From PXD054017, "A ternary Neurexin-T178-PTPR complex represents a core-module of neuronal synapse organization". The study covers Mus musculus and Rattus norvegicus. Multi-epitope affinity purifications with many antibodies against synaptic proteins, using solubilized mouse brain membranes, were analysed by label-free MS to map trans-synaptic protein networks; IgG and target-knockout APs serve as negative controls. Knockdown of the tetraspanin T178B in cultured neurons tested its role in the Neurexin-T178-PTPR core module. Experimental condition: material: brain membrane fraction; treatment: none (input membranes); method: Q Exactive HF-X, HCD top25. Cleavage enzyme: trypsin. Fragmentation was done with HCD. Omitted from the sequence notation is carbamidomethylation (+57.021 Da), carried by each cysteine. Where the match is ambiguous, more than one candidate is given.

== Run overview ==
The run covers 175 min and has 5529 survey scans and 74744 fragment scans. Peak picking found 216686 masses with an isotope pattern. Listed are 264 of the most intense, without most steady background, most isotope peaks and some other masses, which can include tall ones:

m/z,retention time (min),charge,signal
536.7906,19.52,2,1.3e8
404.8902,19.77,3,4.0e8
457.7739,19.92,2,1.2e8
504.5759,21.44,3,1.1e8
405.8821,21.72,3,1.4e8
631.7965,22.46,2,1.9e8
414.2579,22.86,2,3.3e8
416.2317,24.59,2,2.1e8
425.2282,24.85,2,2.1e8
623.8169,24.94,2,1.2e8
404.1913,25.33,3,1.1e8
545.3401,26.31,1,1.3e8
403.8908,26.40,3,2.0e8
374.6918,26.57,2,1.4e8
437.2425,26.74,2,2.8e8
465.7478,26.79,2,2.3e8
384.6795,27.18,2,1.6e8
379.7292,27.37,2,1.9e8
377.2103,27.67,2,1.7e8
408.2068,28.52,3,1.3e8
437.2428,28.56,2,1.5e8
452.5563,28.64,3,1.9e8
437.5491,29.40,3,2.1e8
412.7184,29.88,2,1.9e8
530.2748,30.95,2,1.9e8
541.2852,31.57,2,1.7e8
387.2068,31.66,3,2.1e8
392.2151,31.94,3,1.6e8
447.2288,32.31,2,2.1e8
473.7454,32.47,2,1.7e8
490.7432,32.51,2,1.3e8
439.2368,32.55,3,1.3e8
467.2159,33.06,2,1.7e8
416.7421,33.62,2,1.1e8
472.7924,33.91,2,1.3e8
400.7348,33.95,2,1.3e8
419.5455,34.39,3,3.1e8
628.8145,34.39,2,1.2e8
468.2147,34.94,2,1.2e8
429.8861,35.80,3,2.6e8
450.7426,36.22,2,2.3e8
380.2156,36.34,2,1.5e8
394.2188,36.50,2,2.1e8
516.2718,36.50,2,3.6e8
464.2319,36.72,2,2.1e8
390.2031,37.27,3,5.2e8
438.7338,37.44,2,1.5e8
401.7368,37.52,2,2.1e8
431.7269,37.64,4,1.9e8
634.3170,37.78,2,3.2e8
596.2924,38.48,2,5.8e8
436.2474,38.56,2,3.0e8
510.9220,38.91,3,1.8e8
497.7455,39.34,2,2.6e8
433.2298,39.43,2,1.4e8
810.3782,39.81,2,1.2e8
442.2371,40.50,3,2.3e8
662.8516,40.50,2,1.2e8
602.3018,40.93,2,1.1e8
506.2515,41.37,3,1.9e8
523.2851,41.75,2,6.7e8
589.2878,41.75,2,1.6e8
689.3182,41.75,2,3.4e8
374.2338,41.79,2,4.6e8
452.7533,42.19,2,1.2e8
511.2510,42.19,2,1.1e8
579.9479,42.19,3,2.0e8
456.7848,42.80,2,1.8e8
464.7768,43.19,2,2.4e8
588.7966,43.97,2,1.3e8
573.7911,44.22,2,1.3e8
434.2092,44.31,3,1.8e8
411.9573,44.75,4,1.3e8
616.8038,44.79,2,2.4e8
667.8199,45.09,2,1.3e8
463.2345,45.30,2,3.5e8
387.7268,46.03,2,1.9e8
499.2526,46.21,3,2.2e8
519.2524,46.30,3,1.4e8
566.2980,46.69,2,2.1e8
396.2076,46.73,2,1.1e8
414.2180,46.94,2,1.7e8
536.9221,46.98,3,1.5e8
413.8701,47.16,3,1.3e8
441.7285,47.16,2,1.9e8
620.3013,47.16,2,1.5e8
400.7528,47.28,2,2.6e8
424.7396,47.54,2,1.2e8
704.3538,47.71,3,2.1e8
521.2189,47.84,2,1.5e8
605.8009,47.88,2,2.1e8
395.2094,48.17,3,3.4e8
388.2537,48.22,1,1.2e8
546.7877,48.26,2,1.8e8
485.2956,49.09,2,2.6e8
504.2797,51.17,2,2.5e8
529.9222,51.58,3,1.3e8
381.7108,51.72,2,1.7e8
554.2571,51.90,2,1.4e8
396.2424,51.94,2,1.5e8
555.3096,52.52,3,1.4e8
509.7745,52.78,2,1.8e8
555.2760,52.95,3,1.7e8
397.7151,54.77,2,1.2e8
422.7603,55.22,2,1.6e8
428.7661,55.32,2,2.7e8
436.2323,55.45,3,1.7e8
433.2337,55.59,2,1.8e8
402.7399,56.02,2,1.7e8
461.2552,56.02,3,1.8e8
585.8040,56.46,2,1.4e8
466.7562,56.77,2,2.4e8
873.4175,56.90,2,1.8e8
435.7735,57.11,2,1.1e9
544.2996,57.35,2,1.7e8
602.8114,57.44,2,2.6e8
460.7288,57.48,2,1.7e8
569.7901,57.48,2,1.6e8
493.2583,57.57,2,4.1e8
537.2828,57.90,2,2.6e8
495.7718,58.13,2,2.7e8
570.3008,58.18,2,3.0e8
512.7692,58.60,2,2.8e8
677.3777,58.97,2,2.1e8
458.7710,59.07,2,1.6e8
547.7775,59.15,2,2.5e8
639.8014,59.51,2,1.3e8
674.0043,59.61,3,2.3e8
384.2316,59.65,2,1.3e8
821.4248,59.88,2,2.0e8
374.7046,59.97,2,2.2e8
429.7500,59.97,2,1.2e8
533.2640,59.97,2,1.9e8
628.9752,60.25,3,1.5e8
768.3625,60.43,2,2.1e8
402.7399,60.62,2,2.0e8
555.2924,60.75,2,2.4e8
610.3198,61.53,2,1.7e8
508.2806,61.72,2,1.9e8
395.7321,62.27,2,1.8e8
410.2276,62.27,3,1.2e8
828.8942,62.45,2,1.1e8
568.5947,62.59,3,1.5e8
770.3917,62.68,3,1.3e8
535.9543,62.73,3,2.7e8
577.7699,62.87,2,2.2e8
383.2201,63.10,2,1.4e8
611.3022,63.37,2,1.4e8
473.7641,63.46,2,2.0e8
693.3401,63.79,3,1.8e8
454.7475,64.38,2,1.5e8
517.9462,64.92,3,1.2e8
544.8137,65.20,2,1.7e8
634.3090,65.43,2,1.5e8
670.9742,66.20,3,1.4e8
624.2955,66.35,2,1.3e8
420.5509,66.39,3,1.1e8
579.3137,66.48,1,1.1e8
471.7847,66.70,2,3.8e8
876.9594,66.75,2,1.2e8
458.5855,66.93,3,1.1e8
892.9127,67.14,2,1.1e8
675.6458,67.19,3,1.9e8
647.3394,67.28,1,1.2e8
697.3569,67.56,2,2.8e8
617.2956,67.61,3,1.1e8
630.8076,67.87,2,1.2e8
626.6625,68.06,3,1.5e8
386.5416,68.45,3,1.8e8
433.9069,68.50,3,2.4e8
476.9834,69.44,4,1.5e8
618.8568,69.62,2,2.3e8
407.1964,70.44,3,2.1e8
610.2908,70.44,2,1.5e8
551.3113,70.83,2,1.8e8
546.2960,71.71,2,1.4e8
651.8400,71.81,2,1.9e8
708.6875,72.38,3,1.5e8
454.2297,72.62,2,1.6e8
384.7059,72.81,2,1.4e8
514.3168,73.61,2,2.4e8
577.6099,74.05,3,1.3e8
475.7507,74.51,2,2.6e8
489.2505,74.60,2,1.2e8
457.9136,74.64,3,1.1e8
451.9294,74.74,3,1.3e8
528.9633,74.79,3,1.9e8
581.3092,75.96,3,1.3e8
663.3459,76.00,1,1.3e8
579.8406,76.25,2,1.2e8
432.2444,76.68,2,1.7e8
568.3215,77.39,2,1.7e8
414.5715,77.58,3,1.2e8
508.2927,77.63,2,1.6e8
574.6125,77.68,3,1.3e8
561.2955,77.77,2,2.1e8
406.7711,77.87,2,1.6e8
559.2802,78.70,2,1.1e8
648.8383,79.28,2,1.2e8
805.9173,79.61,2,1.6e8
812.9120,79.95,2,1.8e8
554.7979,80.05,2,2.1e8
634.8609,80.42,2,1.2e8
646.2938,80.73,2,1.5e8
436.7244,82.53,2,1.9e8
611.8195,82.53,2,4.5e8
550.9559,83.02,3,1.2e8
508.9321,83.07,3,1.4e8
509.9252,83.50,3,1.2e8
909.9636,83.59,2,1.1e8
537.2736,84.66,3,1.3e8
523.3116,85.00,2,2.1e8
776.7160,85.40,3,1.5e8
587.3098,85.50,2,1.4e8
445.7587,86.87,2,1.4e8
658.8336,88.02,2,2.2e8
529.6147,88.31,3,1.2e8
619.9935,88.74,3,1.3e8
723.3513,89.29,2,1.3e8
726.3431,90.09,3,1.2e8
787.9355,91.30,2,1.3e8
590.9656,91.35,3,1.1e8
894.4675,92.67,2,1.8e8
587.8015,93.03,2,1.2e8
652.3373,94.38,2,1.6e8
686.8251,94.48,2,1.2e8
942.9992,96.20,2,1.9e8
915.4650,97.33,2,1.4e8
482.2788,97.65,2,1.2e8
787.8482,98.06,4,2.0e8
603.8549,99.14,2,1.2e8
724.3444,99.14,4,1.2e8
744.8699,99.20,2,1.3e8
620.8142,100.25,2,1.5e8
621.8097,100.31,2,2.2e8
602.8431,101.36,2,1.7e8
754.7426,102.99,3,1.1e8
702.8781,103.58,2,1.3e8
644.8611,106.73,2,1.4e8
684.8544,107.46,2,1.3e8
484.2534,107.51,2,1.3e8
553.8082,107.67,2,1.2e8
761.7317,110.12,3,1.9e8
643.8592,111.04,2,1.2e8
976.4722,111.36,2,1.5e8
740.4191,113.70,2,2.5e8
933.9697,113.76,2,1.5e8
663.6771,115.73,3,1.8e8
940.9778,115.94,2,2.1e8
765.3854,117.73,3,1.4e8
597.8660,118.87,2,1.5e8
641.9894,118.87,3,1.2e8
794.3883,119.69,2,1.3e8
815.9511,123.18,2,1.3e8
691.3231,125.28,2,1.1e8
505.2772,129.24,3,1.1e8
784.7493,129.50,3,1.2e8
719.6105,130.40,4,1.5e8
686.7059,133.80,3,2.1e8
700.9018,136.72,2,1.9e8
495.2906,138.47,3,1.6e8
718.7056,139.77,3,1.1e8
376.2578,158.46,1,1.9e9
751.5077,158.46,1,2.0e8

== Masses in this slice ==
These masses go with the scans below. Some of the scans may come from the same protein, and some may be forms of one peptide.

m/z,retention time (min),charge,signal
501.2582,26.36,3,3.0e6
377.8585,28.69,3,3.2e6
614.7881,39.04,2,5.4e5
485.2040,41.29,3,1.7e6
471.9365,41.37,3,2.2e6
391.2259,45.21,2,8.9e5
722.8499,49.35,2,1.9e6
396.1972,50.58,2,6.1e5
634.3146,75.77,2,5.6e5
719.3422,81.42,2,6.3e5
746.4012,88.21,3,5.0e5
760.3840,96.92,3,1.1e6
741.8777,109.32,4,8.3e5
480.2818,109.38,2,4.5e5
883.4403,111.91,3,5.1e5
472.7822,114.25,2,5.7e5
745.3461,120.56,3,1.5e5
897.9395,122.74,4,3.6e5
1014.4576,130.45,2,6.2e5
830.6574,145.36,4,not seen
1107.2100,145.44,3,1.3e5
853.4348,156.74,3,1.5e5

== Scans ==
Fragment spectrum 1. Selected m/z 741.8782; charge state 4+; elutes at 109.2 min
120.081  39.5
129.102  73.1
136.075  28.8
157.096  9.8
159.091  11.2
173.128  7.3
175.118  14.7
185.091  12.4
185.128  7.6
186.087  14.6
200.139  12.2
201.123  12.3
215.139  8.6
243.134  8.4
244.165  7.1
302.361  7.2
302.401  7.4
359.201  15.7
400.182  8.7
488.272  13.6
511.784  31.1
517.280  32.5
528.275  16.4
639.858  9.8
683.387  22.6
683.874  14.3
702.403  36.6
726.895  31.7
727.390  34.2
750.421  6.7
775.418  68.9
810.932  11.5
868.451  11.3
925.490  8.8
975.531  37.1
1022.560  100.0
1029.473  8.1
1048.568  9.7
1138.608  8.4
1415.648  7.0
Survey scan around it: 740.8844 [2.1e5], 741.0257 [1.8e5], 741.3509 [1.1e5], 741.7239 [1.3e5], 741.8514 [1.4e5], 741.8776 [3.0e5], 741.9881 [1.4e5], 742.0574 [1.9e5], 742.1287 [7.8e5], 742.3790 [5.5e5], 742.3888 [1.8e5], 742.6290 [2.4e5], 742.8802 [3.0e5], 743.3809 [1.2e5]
Call: AKWEFFYGSLDAPSSGAKPPEQVLPSR
ID confidence: fairly confident
Also possible: none close
Protein: PH and SEC7 domain-containing protein 1 (Psd, Q5DTT2)
Ions assigned: 120.08 imm F, 136.08 imm Y, 157.10 PS-CO internal, 159.09 imm W, 173.13 SL-CO internal, 175.12 y1+, 185.09 PS internal, 200.14 b2+, 201.12 SL internal, 359.20 y3+, 400.18 PSSGA internal, 511.78 y9++, 517.28 y15+++, 528.28 PSSGAK internal, 639.86 y12++, 683.39 y13++, 726.90 y14++, 727.39 y14++ 13C, 775.42 y15++, 810.93 y16++, 868.45 y17++, 925.49 y8+, 1022.56 y9+, 1029.47 b8+, 1415.65 b12+

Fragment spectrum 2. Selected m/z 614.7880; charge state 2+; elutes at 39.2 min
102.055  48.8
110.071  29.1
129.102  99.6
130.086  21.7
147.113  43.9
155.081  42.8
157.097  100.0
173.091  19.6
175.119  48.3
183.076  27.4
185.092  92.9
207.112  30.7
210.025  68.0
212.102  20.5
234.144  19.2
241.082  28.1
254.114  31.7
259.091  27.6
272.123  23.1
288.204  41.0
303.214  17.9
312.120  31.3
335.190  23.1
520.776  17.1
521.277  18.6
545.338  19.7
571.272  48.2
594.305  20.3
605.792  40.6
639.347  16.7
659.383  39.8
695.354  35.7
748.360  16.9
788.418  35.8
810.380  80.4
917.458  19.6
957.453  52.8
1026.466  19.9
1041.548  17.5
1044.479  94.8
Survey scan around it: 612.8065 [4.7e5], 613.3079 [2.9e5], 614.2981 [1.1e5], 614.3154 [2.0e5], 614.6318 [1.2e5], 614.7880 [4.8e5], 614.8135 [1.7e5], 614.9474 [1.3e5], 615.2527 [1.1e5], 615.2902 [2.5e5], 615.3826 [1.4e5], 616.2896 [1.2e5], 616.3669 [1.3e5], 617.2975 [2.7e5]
Call: SPSFDTSTATSK
ID confidence: confident
Also possible: none close
Protein: Protein dispatched homolog 2 (Disp2, Q8CIP5)
Ions assigned: 129.10 y1-H2O+, 130.09 y1-NH3+, 147.11 y1+, 155.08 TA-H2O internal, 157.10 a2+, 173.09 TA internal, 185.09 b2+, 234.14 y2+, 254.11 b3-H2O+, 272.12 b3+, 335.19 y3+, 571.27 y11++, 594.31 y6+, 695.35 y7+, 810.38 y8+, 957.45 y9+, 1026.47 y10-H2O+, 1044.48 y10+

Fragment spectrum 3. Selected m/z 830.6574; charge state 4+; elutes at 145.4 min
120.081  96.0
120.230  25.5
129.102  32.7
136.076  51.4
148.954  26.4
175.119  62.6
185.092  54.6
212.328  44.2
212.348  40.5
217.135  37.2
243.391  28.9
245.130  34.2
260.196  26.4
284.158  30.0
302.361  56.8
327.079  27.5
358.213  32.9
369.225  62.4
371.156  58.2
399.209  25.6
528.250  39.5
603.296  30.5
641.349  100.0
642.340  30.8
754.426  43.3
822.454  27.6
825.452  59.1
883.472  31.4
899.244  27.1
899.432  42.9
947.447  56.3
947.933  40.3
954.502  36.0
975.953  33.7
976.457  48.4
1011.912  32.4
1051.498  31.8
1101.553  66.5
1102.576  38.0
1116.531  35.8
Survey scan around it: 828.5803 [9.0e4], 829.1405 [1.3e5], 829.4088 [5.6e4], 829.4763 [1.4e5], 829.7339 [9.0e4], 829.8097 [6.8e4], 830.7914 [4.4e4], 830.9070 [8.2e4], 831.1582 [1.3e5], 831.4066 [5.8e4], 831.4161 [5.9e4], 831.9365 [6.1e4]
Call: SPVPFLLGTSPSADGPDSFSCVFEAILESHR
ID confidence: fairly confident
Also possible: none close
Protein: PH and SEC7 domain-containing protein 1 (Psd, Q5DTT2)
Ions assigned: 120.08 imm F, 175.12 y1+, 185.09 b2+, 217.14 PF-CO internal, 245.13 PF internal, 284.16 b3+, 358.21 PFL internal, 371.16 PSAD internal, 399.21 y3+, 528.25 y4+, 641.35 b6+, 825.45 y7+, 947.45 y16++, 947.93 y16++ 13C, 954.50 y8+, 975.95 y17++, 976.46 y17++ 13C, 1101.55 y9+

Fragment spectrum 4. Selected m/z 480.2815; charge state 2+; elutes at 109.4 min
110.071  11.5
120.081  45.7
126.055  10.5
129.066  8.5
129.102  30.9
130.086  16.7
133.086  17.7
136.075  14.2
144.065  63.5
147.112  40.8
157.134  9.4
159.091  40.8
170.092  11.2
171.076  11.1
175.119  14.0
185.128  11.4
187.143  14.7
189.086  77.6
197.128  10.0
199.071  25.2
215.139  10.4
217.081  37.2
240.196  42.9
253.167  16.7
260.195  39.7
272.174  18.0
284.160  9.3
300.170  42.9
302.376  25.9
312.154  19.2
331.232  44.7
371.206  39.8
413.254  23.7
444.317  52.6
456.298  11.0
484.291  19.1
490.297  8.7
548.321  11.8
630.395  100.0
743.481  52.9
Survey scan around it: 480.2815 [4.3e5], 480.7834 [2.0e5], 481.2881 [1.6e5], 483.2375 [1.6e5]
Call: DTLWLALK
ID confidence: confident
Also possible: none close
Protein: Protein dispatched homolog 2 (Disp2, Q8CIP5)
Ions assigned: 129.10 y1-H2O+, 130.09 y1-NH3+, 147.11 y1+, 157.13 LA-CO internal, 159.09 imm W, 185.13 LA internal, 187.14 TL-CO internal, 189.09 a2+, 197.13 TL-H2O internal, 199.07 b2-H2O+, 215.14 TL internal, 217.08 b2+, 260.20 y2+, 272.17 LW-CO internal, 300.17 LW internal, 312.15 b3-H2O+, 331.23 y3+, 371.21 WLA internal, 413.25 LWL internal, 444.32 y4+, 484.29 LWLA internal, 630.40 y5+, 743.48 y6+

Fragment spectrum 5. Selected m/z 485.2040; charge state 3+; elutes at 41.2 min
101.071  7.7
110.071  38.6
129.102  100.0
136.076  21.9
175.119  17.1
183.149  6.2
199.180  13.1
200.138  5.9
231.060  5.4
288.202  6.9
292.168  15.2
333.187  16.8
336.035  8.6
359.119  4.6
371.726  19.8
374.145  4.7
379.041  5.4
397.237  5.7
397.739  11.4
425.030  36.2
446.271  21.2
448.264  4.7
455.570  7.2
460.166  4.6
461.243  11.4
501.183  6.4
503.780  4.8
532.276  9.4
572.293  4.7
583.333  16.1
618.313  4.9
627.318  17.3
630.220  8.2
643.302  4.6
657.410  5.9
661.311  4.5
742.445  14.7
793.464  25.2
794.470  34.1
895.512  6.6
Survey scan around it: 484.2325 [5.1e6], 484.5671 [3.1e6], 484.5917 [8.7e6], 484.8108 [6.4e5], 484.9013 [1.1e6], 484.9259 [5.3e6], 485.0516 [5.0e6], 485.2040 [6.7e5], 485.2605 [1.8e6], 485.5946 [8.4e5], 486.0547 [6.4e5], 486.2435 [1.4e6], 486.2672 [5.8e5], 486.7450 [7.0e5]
Call: (-17.03)-QHHDEYEDEIR
ID confidence: fairly confident
Also possible: none close
Protein: Carboxypeptidase D (Cpd, O89001)
Ions assigned: 101.07 imm Q, 110.07 imm H, 136.08 imm Y, 175.12 y1+, 288.20 y2+, 501.18 b4+, 532.28 y4+, 630.22 b5+, 643.30 y5-H2O+, 661.31 y5+

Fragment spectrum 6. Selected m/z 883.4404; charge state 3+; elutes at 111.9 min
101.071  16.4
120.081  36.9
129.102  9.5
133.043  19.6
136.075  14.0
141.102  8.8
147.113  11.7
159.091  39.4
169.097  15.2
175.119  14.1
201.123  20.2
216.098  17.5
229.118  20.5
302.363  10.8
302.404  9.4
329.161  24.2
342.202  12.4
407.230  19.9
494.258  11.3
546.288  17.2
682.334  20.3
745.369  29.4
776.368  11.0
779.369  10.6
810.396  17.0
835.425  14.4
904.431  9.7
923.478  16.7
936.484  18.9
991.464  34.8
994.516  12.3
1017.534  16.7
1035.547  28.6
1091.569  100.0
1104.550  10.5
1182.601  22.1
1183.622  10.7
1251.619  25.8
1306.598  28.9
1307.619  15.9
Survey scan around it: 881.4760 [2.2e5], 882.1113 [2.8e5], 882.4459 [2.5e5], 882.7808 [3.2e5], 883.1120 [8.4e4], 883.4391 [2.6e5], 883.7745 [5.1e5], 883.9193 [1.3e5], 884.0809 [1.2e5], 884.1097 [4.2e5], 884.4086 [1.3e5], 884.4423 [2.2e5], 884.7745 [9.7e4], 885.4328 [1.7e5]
Call: DLLLDHQTVFSQCPALQTSSPYK
ID confidence: confident
Also possible: none close
Protein: Protein dispatched homolog 2 (Disp2, Q8CIP5)
Ions assigned: 101.07 imm Q, 120.08 imm F, 129.10 y1-H2O+, 133.04 imm C(cam), 136.08 imm Y, 141.10 PA-CO internal, 147.11 y1+, 169.10 PA internal, 201.12 a2+, 216.10 SQ internal, 229.12 b2+, 342.20 b3+, 407.23 y3+, 494.26 y4+, 546.29 y10++, 682.33 y6+, 779.37 b13++, 810.40 y7+, 835.43 b7+, 923.48 y8+, 936.48 b8+, 994.52 y9+, 1017.53 b9-H2O+, 1035.55 b9+, 1091.57 y10+, 1182.60 b10+, 1183.62 b10+ 13C, 1251.62 y11+

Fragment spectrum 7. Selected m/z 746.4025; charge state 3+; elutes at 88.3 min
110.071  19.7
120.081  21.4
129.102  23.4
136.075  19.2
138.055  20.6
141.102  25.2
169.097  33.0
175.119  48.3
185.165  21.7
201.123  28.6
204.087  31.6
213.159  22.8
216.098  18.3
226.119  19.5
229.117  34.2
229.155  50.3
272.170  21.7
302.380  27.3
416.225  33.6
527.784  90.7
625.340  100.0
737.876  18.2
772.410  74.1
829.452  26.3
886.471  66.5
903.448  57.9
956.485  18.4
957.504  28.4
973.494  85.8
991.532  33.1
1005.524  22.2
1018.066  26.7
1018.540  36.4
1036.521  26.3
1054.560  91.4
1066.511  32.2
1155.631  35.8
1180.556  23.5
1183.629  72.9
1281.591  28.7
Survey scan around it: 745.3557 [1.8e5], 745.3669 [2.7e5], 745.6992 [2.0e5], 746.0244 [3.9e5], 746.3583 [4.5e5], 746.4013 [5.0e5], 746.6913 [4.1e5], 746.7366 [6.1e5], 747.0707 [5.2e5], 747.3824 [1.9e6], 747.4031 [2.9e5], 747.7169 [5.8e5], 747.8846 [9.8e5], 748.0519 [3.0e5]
Call: LRLEASTSDPLPAGGGSVLPGSR
ID confidence: fairly confident
Also possible: none close
Protein: PH and SEC7 domain-containing protein 1 (Psd, Q5DTT2)
Ions assigned: 141.10 PA-CO internal, 169.10 PA internal, 175.12 y1+, 185.17 VL-CO internal, 213.16 VL internal, 226.12 PAG internal, 416.23 y4+, 527.78 y12++, 829.45 y9+, 886.47 y10+, 957.50 y11+, 973.49 b9+, 1054.56 y12+, 1155.63 a11+, 1183.63 b11+

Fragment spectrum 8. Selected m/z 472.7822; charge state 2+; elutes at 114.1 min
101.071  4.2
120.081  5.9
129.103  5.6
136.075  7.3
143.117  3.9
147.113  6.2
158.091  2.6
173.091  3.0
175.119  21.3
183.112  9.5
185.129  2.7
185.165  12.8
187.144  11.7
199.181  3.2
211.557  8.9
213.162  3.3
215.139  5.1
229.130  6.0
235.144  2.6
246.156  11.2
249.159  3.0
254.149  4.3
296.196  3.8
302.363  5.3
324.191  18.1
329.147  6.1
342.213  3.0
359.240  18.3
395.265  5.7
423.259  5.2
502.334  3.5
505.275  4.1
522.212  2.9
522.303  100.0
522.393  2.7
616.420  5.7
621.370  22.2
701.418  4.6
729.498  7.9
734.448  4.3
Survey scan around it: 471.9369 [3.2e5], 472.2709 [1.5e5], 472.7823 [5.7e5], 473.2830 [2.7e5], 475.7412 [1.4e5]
Call: (-17.03)-QVLVYLAR
ID confidence: confident
Also possible: none close
Protein: Carboxypeptidase D (Cpd, O89001)
Ions assigned: 101.07 imm Q, 136.08 imm Y, 158.09 y1-NH3+, 175.12 y1+, 183.11 a2+, 185.13 LA internal, 185.17 VL-CO internal, 213.16 VL internal, 229.13 y2-NH3+, 246.16 y2+, 296.20 a3+, 324.19 b3+, 342.21 y3-NH3+, 359.24 y3+, 395.27 a4+, 423.26 b4+, 505.28 y4-NH3+, 522.30 y4+, 621.37 y5+, 734.45 y6+

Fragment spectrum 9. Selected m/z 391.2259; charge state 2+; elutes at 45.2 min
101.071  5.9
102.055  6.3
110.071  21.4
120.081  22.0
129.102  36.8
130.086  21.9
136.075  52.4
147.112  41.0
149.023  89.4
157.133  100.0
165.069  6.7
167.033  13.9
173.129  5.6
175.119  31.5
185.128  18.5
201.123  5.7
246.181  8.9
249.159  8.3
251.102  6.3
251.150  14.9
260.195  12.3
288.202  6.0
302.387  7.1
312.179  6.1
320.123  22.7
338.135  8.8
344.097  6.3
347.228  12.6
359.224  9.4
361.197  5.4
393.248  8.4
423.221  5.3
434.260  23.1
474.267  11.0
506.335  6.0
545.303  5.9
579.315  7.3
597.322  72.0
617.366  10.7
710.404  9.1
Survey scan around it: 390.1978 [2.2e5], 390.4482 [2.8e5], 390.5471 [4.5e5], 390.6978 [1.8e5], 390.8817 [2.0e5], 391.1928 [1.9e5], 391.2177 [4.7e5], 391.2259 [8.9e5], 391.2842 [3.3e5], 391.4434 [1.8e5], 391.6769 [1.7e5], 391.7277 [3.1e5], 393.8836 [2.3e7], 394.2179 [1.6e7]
Call: ALYSSIK
ID confidence: confident
Also possible: none close
Protein: PH and SEC7 domain-containing protein 1 (Psd, Q5DTT2) (or a close relative)
Ions assigned: 129.10 y1-H2O+, 130.09 y1-NH3+, 136.08 imm Y, 147.11 y1+, 157.13 a2+, 173.13 SI-CO internal, 185.13 b2+, 201.12 SI internal, 251.10 YS internal, 260.20 y2+, 320.12 YSS-H2O internal, 338.14 YSS internal, 347.23 y3+, 434.26 y4+, 579.32 y5-H2O+, 597.32 y5+, 710.40 y6+

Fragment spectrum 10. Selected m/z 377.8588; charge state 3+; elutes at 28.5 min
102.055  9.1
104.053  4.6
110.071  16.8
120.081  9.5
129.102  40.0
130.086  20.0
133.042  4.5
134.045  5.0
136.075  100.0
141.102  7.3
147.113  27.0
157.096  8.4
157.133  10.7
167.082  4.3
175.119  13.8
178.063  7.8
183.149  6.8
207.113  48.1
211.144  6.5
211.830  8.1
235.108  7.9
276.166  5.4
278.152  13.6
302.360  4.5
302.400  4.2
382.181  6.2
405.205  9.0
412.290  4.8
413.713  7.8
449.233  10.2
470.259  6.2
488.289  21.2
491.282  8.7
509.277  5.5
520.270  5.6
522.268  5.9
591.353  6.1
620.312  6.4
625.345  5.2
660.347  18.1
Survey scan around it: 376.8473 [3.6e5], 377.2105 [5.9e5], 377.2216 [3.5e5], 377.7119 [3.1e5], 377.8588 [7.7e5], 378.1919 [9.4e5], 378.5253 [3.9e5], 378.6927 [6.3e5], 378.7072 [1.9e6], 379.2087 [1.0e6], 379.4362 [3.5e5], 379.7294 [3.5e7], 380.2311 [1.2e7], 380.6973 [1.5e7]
Call: AYASNHPIMK
ID confidence: fairly confident
Also possible: none close
Protein: Carboxypeptidase D (Cpd, O89001)
Ions assigned: 104.05 imm M, 110.07 imm H, 129.10 y1-H2O+, 130.09 y1-NH3+, 136.08 imm Y, 147.11 y1+, 183.15 PI-CO internal, 207.11 a2+, 211.14 PI internal, 235.11 b2+, 278.15 y2+, 405.21 y7-NH3++, 413.71 y7++, 449.23 y8++, 488.29 y4+, 625.35 y5+

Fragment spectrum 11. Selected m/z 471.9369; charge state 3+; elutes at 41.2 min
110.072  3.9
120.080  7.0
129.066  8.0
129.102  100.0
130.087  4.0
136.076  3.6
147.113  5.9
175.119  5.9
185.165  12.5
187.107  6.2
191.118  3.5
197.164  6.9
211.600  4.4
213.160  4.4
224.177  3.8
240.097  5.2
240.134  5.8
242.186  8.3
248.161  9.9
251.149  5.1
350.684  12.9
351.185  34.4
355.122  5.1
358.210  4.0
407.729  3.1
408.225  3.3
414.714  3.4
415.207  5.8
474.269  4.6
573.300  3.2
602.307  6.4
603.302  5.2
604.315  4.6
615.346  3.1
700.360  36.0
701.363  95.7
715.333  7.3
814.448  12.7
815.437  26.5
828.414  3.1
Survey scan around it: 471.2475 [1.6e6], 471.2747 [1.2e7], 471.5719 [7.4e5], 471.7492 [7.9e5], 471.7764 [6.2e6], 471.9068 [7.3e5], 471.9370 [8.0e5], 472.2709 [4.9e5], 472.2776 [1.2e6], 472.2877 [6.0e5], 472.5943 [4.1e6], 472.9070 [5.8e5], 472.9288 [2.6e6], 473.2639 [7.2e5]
Call: GTVVMIPTFALHK
ID confidence: tentative
Also possible: LVPRM(+15.99)KVGGDPTK (doubtful)
Different peptides fit this precursor.
Protein: Cytochrome P450 3A13 (Cyp3a13, Q64464) (or a close relative), if the peptide is right
Ions assigned, taking the likeliest candidate: 110.07 imm H, 120.08 imm F, 129.10 y1-H2O+, 130.09 y1-NH3+, 147.11 y1+, 240.13 b3-H2O+, 615.35 y5+

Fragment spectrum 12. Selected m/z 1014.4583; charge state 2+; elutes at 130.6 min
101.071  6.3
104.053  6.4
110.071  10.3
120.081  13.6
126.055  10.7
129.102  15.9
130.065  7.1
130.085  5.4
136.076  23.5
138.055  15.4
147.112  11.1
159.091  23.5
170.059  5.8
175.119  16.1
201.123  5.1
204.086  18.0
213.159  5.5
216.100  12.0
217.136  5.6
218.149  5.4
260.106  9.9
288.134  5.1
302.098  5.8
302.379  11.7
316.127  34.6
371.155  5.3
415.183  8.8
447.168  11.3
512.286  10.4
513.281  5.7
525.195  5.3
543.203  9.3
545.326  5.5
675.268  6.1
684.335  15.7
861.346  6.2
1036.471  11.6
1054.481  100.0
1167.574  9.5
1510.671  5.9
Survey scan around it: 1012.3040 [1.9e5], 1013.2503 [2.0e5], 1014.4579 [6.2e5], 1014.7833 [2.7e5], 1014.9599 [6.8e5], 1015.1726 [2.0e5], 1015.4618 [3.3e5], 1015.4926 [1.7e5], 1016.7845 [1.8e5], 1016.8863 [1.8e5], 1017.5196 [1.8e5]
Call: WEMLDDAIPGTDGDFFAK
ID confidence: confident
Also possible: none close
Protein: Protein turtle homolog B (Igsf9b, E9PZ19)
Ions assigned: 104.05 imm M, 120.08 imm F, 129.10 y1-H2O+, 130.09 y1-NH3+, 147.11 y1+, 159.09 imm W, 201.12 y2-NH3+, 218.15 y2+, 288.13 a2+, 302.10 DDA internal, 316.13 b2+, 371.16 PGTD internal, 415.18 LDDA internal, 447.17 b3+, 512.29 y4+, 513.28 y4+ 13C, 543.20 PGTDGD internal, 675.27 b5+, 684.34 y6+, 861.35 b7+, 1036.47 y10-H2O+, 1054.48 y10+, 1167.57 y11+

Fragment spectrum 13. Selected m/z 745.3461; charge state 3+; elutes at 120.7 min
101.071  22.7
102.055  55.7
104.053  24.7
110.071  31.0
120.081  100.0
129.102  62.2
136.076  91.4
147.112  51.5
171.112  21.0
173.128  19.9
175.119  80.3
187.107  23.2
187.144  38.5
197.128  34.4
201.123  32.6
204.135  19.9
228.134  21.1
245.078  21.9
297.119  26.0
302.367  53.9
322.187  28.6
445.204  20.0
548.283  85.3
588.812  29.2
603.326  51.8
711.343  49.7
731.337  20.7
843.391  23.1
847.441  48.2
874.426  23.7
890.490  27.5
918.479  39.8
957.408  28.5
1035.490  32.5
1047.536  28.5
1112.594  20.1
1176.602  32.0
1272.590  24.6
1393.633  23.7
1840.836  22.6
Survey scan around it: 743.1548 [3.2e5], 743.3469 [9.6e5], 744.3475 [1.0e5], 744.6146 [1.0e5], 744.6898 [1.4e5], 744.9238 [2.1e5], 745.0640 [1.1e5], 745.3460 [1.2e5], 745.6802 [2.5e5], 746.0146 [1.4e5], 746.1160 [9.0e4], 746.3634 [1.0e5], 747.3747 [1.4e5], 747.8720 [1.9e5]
Call: RIEGFPFAEETDMYPEFR
ID confidence: confident
Also possible: none close
Protein: Protein turtle homolog B (Igsf9b, E9PZ19)
Ions assigned: 102.06 imm E, 104.05 imm M, 120.08 imm F, 136.08 imm Y, 175.12 y1+, 322.19 y2+, 445.20 PFAE internal, 548.28 y4+, 603.33 b5+, 711.34 y5+, 847.44 b7+, 890.49 a8+, 918.48 b8+, 957.41 y7+, 1047.54 b9+

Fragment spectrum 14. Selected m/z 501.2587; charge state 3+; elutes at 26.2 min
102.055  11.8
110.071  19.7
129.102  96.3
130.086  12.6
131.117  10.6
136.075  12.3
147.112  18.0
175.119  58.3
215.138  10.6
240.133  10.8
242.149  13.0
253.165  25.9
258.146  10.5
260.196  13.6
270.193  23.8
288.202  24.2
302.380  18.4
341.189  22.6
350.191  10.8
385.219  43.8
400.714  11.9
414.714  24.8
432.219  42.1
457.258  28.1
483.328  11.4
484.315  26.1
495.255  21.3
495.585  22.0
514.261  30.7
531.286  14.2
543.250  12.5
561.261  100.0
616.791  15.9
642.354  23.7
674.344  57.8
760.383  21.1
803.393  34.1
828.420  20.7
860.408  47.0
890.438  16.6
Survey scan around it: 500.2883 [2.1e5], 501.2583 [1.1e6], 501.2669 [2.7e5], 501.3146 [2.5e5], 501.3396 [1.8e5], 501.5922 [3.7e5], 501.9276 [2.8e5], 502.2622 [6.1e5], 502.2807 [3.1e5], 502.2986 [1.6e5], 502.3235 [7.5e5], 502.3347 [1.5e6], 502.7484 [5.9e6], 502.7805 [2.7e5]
Call: EQKEKPSADGERK
ID confidence: tentative
Also possible: none close
Protein: LINE-1 type transposase domain containing 1 (L1td1, A0ABK0LC64, Rattus norvegicus), if the peptide is right
Ions assigned: 102.06 a1+, 129.10 y1-H2O+, 130.09 y1-NH3+, 147.11 y1+, 495.26 parent-H2O+++, 495.59 parent-NH3+++

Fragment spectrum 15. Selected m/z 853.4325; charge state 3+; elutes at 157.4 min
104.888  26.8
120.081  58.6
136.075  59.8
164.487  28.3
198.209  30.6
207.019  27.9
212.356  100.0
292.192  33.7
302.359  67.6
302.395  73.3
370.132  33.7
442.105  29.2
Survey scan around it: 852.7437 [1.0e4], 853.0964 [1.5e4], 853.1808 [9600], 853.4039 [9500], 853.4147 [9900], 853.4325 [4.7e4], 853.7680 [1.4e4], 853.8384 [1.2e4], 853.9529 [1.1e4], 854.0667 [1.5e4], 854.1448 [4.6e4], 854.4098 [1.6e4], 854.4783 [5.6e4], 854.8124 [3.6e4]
Call: NPDPPSSGRIHSSSLLSSRAEAHR
ID confidence: tentative
Also possible: none close
Protein: Brain-enriched guanylate kinase-associated (Begain, A0A8I6AA22, Rattus norvegicus), if the peptide is right
Ions assigned: none made

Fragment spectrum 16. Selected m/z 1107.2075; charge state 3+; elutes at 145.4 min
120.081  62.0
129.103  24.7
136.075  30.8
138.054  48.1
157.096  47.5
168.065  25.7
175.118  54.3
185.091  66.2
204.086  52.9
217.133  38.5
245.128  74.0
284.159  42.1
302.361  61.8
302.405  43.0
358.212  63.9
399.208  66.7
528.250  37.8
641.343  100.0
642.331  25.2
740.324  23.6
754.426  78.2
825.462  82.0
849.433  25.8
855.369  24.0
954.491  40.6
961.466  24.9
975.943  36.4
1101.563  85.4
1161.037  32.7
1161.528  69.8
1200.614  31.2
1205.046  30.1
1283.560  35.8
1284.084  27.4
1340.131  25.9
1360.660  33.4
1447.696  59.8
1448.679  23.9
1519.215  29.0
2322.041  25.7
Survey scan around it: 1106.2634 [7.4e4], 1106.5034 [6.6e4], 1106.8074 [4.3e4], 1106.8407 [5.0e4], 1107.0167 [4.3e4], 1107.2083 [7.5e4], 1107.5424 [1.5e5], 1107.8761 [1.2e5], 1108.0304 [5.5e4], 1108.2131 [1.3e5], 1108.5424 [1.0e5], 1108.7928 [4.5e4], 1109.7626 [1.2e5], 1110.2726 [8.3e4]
Same neutral mass as scan 3, at another charge and at about the same time. Shared peaks include that scan's b6+, y1+, y3+, y4+, y7+, y8+, y9+ and y17++.
Call: SPVPFLLGTSPSADGPDSFSCVFEAILESHR
ID confidence: confident
Also possible: none close
Protein: PH and SEC7 domain-containing protein 1 (Psd, Q5DTT2)
Ions assigned: 120.08 imm F, 157.10 a2+, 175.12 y1+, 185.09 b2+, 217.13 PF-CO internal, 245.13 PF internal, 284.16 b3+, 358.21 PFL internal, 399.21 y3+, 528.25 y4+, 641.34 b6+, 754.43 b7+, 825.46 y7+, 954.49 y8+, 975.94 y17++, 1101.56 y9+, 1161.04 y21++, 1161.53 y21++ 13C, 1200.61 y10+, 1283.56 y24++, 1340.13 y25++, 1360.66 y11+, 1447.70 y12+, 1448.68 y12+ 13C

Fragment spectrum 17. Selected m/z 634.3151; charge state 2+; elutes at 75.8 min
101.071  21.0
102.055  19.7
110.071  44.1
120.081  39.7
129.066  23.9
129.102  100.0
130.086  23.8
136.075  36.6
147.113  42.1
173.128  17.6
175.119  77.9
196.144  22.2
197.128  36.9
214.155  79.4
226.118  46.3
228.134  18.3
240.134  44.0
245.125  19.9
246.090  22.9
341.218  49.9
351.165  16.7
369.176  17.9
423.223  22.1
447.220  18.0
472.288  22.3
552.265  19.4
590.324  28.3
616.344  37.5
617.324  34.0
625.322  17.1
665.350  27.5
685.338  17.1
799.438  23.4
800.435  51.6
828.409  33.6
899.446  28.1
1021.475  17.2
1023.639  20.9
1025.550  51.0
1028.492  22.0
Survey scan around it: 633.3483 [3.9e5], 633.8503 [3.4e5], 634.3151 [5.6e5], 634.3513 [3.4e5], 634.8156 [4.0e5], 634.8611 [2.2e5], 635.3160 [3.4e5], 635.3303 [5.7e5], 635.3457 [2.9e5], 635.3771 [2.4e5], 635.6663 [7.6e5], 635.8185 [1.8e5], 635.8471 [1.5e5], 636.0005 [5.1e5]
Call: (-17.03)-QKEAYLEFEK
ID confidence: confident
Also possible: none close
Protein: PH and SEC7 domain-containing protein 1 (Psd, Q5DTT2)
Ions assigned: 101.07 imm Q, 102.06 imm E, 120.08 imm F, 129.10 y1-H2O+, 130.09 y1-NH3+, 136.08 imm Y, 147.11 y1+, 240.13 b2+, 351.17 b3-H2O+, 369.18 b3+, 423.22 y3+, 552.27 y4+, 665.35 y5+, 828.41 y6+, 899.45 y7+, 1028.49 y8+

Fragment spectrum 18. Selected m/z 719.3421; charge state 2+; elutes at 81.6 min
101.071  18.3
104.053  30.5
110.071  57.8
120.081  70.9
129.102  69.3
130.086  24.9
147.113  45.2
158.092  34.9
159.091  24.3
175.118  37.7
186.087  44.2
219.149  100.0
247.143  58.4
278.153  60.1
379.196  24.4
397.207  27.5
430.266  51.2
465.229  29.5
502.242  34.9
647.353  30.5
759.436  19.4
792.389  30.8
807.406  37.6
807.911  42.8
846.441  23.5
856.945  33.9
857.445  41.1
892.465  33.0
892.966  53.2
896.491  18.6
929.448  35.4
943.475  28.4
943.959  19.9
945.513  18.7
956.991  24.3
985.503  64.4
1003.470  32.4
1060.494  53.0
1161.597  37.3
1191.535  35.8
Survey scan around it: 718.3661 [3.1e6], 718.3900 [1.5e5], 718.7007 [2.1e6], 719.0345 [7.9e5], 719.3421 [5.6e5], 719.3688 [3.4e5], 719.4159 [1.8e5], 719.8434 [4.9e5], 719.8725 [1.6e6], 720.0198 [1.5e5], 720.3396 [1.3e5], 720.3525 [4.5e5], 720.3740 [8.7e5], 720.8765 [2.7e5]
Call: FVMGPSEMEPSVK
ID confidence: fairly confident
Also possible: none close
Protein: Protein turtle homolog B (Igsf9b, E9PZ19)
Ions assigned: 104.05 imm M, 120.08 imm F, 129.10 y1-H2O+, 130.09 y1-NH3+, 147.11 y1+, 219.15 a2+, 247.14 b2+, 430.27 y4+, 502.24 y9++, 1003.47 y9+, 1060.49 y10+, 1191.54 y11+

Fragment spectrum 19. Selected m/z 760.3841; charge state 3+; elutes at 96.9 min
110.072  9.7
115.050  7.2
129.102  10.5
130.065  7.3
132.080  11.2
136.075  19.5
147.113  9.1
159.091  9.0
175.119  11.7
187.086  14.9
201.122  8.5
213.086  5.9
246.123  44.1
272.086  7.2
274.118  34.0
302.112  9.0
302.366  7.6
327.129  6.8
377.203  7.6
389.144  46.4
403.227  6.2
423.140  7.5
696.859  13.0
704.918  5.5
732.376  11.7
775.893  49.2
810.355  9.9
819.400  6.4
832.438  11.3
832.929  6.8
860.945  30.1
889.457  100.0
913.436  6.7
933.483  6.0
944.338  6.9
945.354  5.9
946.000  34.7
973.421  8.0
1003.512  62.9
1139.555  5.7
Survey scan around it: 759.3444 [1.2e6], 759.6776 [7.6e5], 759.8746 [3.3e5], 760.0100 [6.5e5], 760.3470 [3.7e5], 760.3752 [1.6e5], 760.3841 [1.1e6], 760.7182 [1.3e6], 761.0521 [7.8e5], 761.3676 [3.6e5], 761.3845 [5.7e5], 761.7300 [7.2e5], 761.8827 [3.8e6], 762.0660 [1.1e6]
Call: SWDLGGISAPRPTPALGPGCNR
ID confidence: fairly confident
Also possible: none close
Protein: PH and SEC7 domain-containing protein 1 (Psd, Q5DTT2)
Ions assigned: 115.05 GG internal, 159.09 imm W, 175.12 y1+, 201.12 IS internal, 246.12 a2+, 274.12 b2+, 302.11 WD internal, 389.14 b3+, 696.86 y13++, 732.38 y14++, 775.89 y15++, 832.44 y16++, 832.93 y16++ 13C, 860.95 y17++, 889.46 y18++, 946.00 y19++, 1003.51 y20++, 1139.56 y11+

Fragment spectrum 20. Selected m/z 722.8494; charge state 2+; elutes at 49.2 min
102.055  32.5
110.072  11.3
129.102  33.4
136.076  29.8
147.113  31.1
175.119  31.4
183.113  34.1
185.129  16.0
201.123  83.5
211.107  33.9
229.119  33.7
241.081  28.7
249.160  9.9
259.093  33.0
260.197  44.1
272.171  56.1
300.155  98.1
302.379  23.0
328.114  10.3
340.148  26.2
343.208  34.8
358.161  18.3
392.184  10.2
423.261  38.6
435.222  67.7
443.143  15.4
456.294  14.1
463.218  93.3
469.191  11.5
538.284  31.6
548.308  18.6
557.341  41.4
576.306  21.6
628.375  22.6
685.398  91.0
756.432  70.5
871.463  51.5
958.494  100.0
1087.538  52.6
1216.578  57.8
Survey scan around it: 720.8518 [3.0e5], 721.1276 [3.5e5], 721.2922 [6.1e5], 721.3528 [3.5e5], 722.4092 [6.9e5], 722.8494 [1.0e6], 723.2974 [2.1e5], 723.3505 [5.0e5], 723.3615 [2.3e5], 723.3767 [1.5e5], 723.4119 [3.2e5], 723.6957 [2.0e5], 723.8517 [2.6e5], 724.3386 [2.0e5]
Call: EVEESDAGATLAPR
ID confidence: confident
Also possible: none close
Protein: PH and SEC7 domain-containing protein 1 (Psd, Q5DTT2)
Ions assigned: 102.06 a1+, 175.12 y1+, 185.13 LA internal, 201.12 a2+, 211.11 b2-H2O+, 229.12 b2+, 241.08 EE-H2O internal, 259.09 EE internal, 272.17 y2+, 340.15 b3-H2O+, 343.21 y3+, 358.16 b3+, 456.29 y4+, 469.19 b4-H2O+, 557.34 y5+, 628.38 y6+, 685.40 y7+, 756.43 y8+, 871.46 y9+, 958.49 y10+, 1087.54 y11+, 1216.58 y12+

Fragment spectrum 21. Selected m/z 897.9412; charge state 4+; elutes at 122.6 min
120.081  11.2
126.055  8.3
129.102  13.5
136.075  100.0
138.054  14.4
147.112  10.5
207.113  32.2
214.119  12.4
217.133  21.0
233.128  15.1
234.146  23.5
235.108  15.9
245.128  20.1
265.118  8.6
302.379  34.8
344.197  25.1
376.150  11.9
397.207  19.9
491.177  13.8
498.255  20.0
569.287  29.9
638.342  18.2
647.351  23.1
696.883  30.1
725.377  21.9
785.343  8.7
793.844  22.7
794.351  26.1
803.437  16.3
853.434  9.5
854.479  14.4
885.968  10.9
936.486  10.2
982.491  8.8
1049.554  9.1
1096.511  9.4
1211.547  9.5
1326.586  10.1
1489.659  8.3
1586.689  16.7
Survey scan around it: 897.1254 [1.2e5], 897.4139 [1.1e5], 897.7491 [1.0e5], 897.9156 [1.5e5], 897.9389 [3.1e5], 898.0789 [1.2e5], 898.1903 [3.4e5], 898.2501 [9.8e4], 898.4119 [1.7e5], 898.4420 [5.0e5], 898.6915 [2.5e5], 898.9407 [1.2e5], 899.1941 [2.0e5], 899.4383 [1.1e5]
Call: AYPFVLSANLHGGSLVVNYPYDDNEQGVATYSK
ID confidence: fairly confident
Also possible: none close
Protein: Carboxypeptidase D (Cpd, O89001)
Ions assigned: 120.08 imm F, 129.10 y1-H2O+, 136.08 imm Y, 147.11 y1+, 207.11 a2+, 214.12 VN internal, 217.13 PF-CO internal, 234.15 y2+, 235.11 b2+, 245.13 PF internal, 265.12 TY internal, 344.20 PFV internal, 376.15 PYD internal, 397.21 y3+, 491.18 PYDD internal, 498.26 y4+, 569.29 y5+, 725.38 y7+, 785.34 y14-NH3++, 793.84 y14++, 794.35 y14++ 13C, 853.43 y8+, 854.48 b17-H2O++, 982.49 y9+, 1096.51 y10+, 1211.55 y11+, 1326.59 y12+, 1489.66 y13+, 1586.69 y14+

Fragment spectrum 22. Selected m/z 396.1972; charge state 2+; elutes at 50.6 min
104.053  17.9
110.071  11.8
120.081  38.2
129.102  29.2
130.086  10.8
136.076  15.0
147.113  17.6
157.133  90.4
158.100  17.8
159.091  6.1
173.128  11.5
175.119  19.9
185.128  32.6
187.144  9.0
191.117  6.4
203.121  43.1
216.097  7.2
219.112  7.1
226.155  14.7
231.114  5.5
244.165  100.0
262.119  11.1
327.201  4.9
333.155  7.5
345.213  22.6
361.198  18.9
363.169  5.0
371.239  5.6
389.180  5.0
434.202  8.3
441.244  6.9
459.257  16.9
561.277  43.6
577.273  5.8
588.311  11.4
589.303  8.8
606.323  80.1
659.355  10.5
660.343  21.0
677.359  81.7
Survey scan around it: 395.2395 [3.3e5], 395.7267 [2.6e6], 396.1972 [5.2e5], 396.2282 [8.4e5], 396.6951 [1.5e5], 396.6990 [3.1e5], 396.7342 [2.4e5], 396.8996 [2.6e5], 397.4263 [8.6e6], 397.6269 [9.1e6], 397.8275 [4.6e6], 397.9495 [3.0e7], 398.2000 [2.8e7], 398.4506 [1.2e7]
Call: no confident match

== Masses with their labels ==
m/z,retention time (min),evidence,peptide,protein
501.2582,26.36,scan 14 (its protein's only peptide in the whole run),EQKEKPSADGERK (uncertain),"L1td1, if the peptide is right (rests on one peptide)"
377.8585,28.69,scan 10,AYASNHPIMK,Cpd
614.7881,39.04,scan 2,SPSFDTSTATSK,Disp2
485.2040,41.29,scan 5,(-17.03)-QHHDEYEDEIR,Cpd
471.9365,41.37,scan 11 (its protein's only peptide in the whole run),GTVVMIPTFALHK (uncertain),"Cyp3a13 (or a close relative), if the peptide is right (rests on one peptide)"
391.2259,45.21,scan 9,ALYSSIK,Psd (or a close relative)
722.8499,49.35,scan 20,EVEESDAGATLAPR,Psd
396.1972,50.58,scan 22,not assigned,-
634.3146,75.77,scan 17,(-17.03)-QKEAYLEFEK,Psd
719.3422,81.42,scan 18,FVMGPSEMEPSVK,Igsf9b
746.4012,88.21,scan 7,LRLEASTSDPLPAGGGSVLPGSR,Psd
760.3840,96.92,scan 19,SWDLGGISAPRPTPALGPGCNR,Psd
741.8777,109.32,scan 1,AKWEFFYGSLDAPSSGAKPPEQVLPSR,Psd
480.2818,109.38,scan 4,DTLWLALK,Disp2
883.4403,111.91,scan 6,DLLLDHQTVFSQCPALQTSSPYK,Disp2
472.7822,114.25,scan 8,(-17.03)-QVLVYLAR,Cpd
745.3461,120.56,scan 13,RIEGFPFAEETDMYPEFR,Igsf9b
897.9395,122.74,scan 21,AYPFVLSANLHGGSLVVNYPYDDNEQGVATYSK,Cpd
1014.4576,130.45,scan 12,WEMLDDAIPGTDGDFFAK,Igsf9b
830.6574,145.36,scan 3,SPVPFLLGTSPSADGPDSFSCVFEAILESHR,Psd
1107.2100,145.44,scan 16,SPVPFLLGTSPSADGPDSFSCVFEAILESHR,Psd
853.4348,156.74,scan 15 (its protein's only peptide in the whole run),NPDPPSSGRIHSSSLLSSRAEAHR (uncertain),"Begain, if the peptide is right (rests on one peptide)"

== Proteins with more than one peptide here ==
- Scans 1, 3, 7, 9, 16, 17, 19 and 20: 7 peptides of PH and SEC7 domain-containing protein 1 (Psd, Q5DTT2). These scans cover residues 126-147, 149-171, 238-264, 384-414, 483-496, 698-704 and 940-949 of its 1024 residues. 1 of the peptides could also come from a close relative.
- Scans 2, 4 and 6: 3 peptides of Protein dispatched homolog 2 (Disp2, Q8CIP5). These scans cover residues 1119-1130, 1162-1184 and 1282-1289 of its 1345 residues.
- Scans 5, 8, 10 and 21: 4 peptides of Carboxypeptidase D (Cpd, O89001). These scans cover residues 146-153, 293-302, 660-692 and 1336-1346 of its 1377 residues.
- Scans 12, 13 and 18: 3 peptides of Protein turtle homolog B (Igsf9b, E9PZ19). These scans cover residues 657-674, 858-870 and 873-890 of its 1328 residues.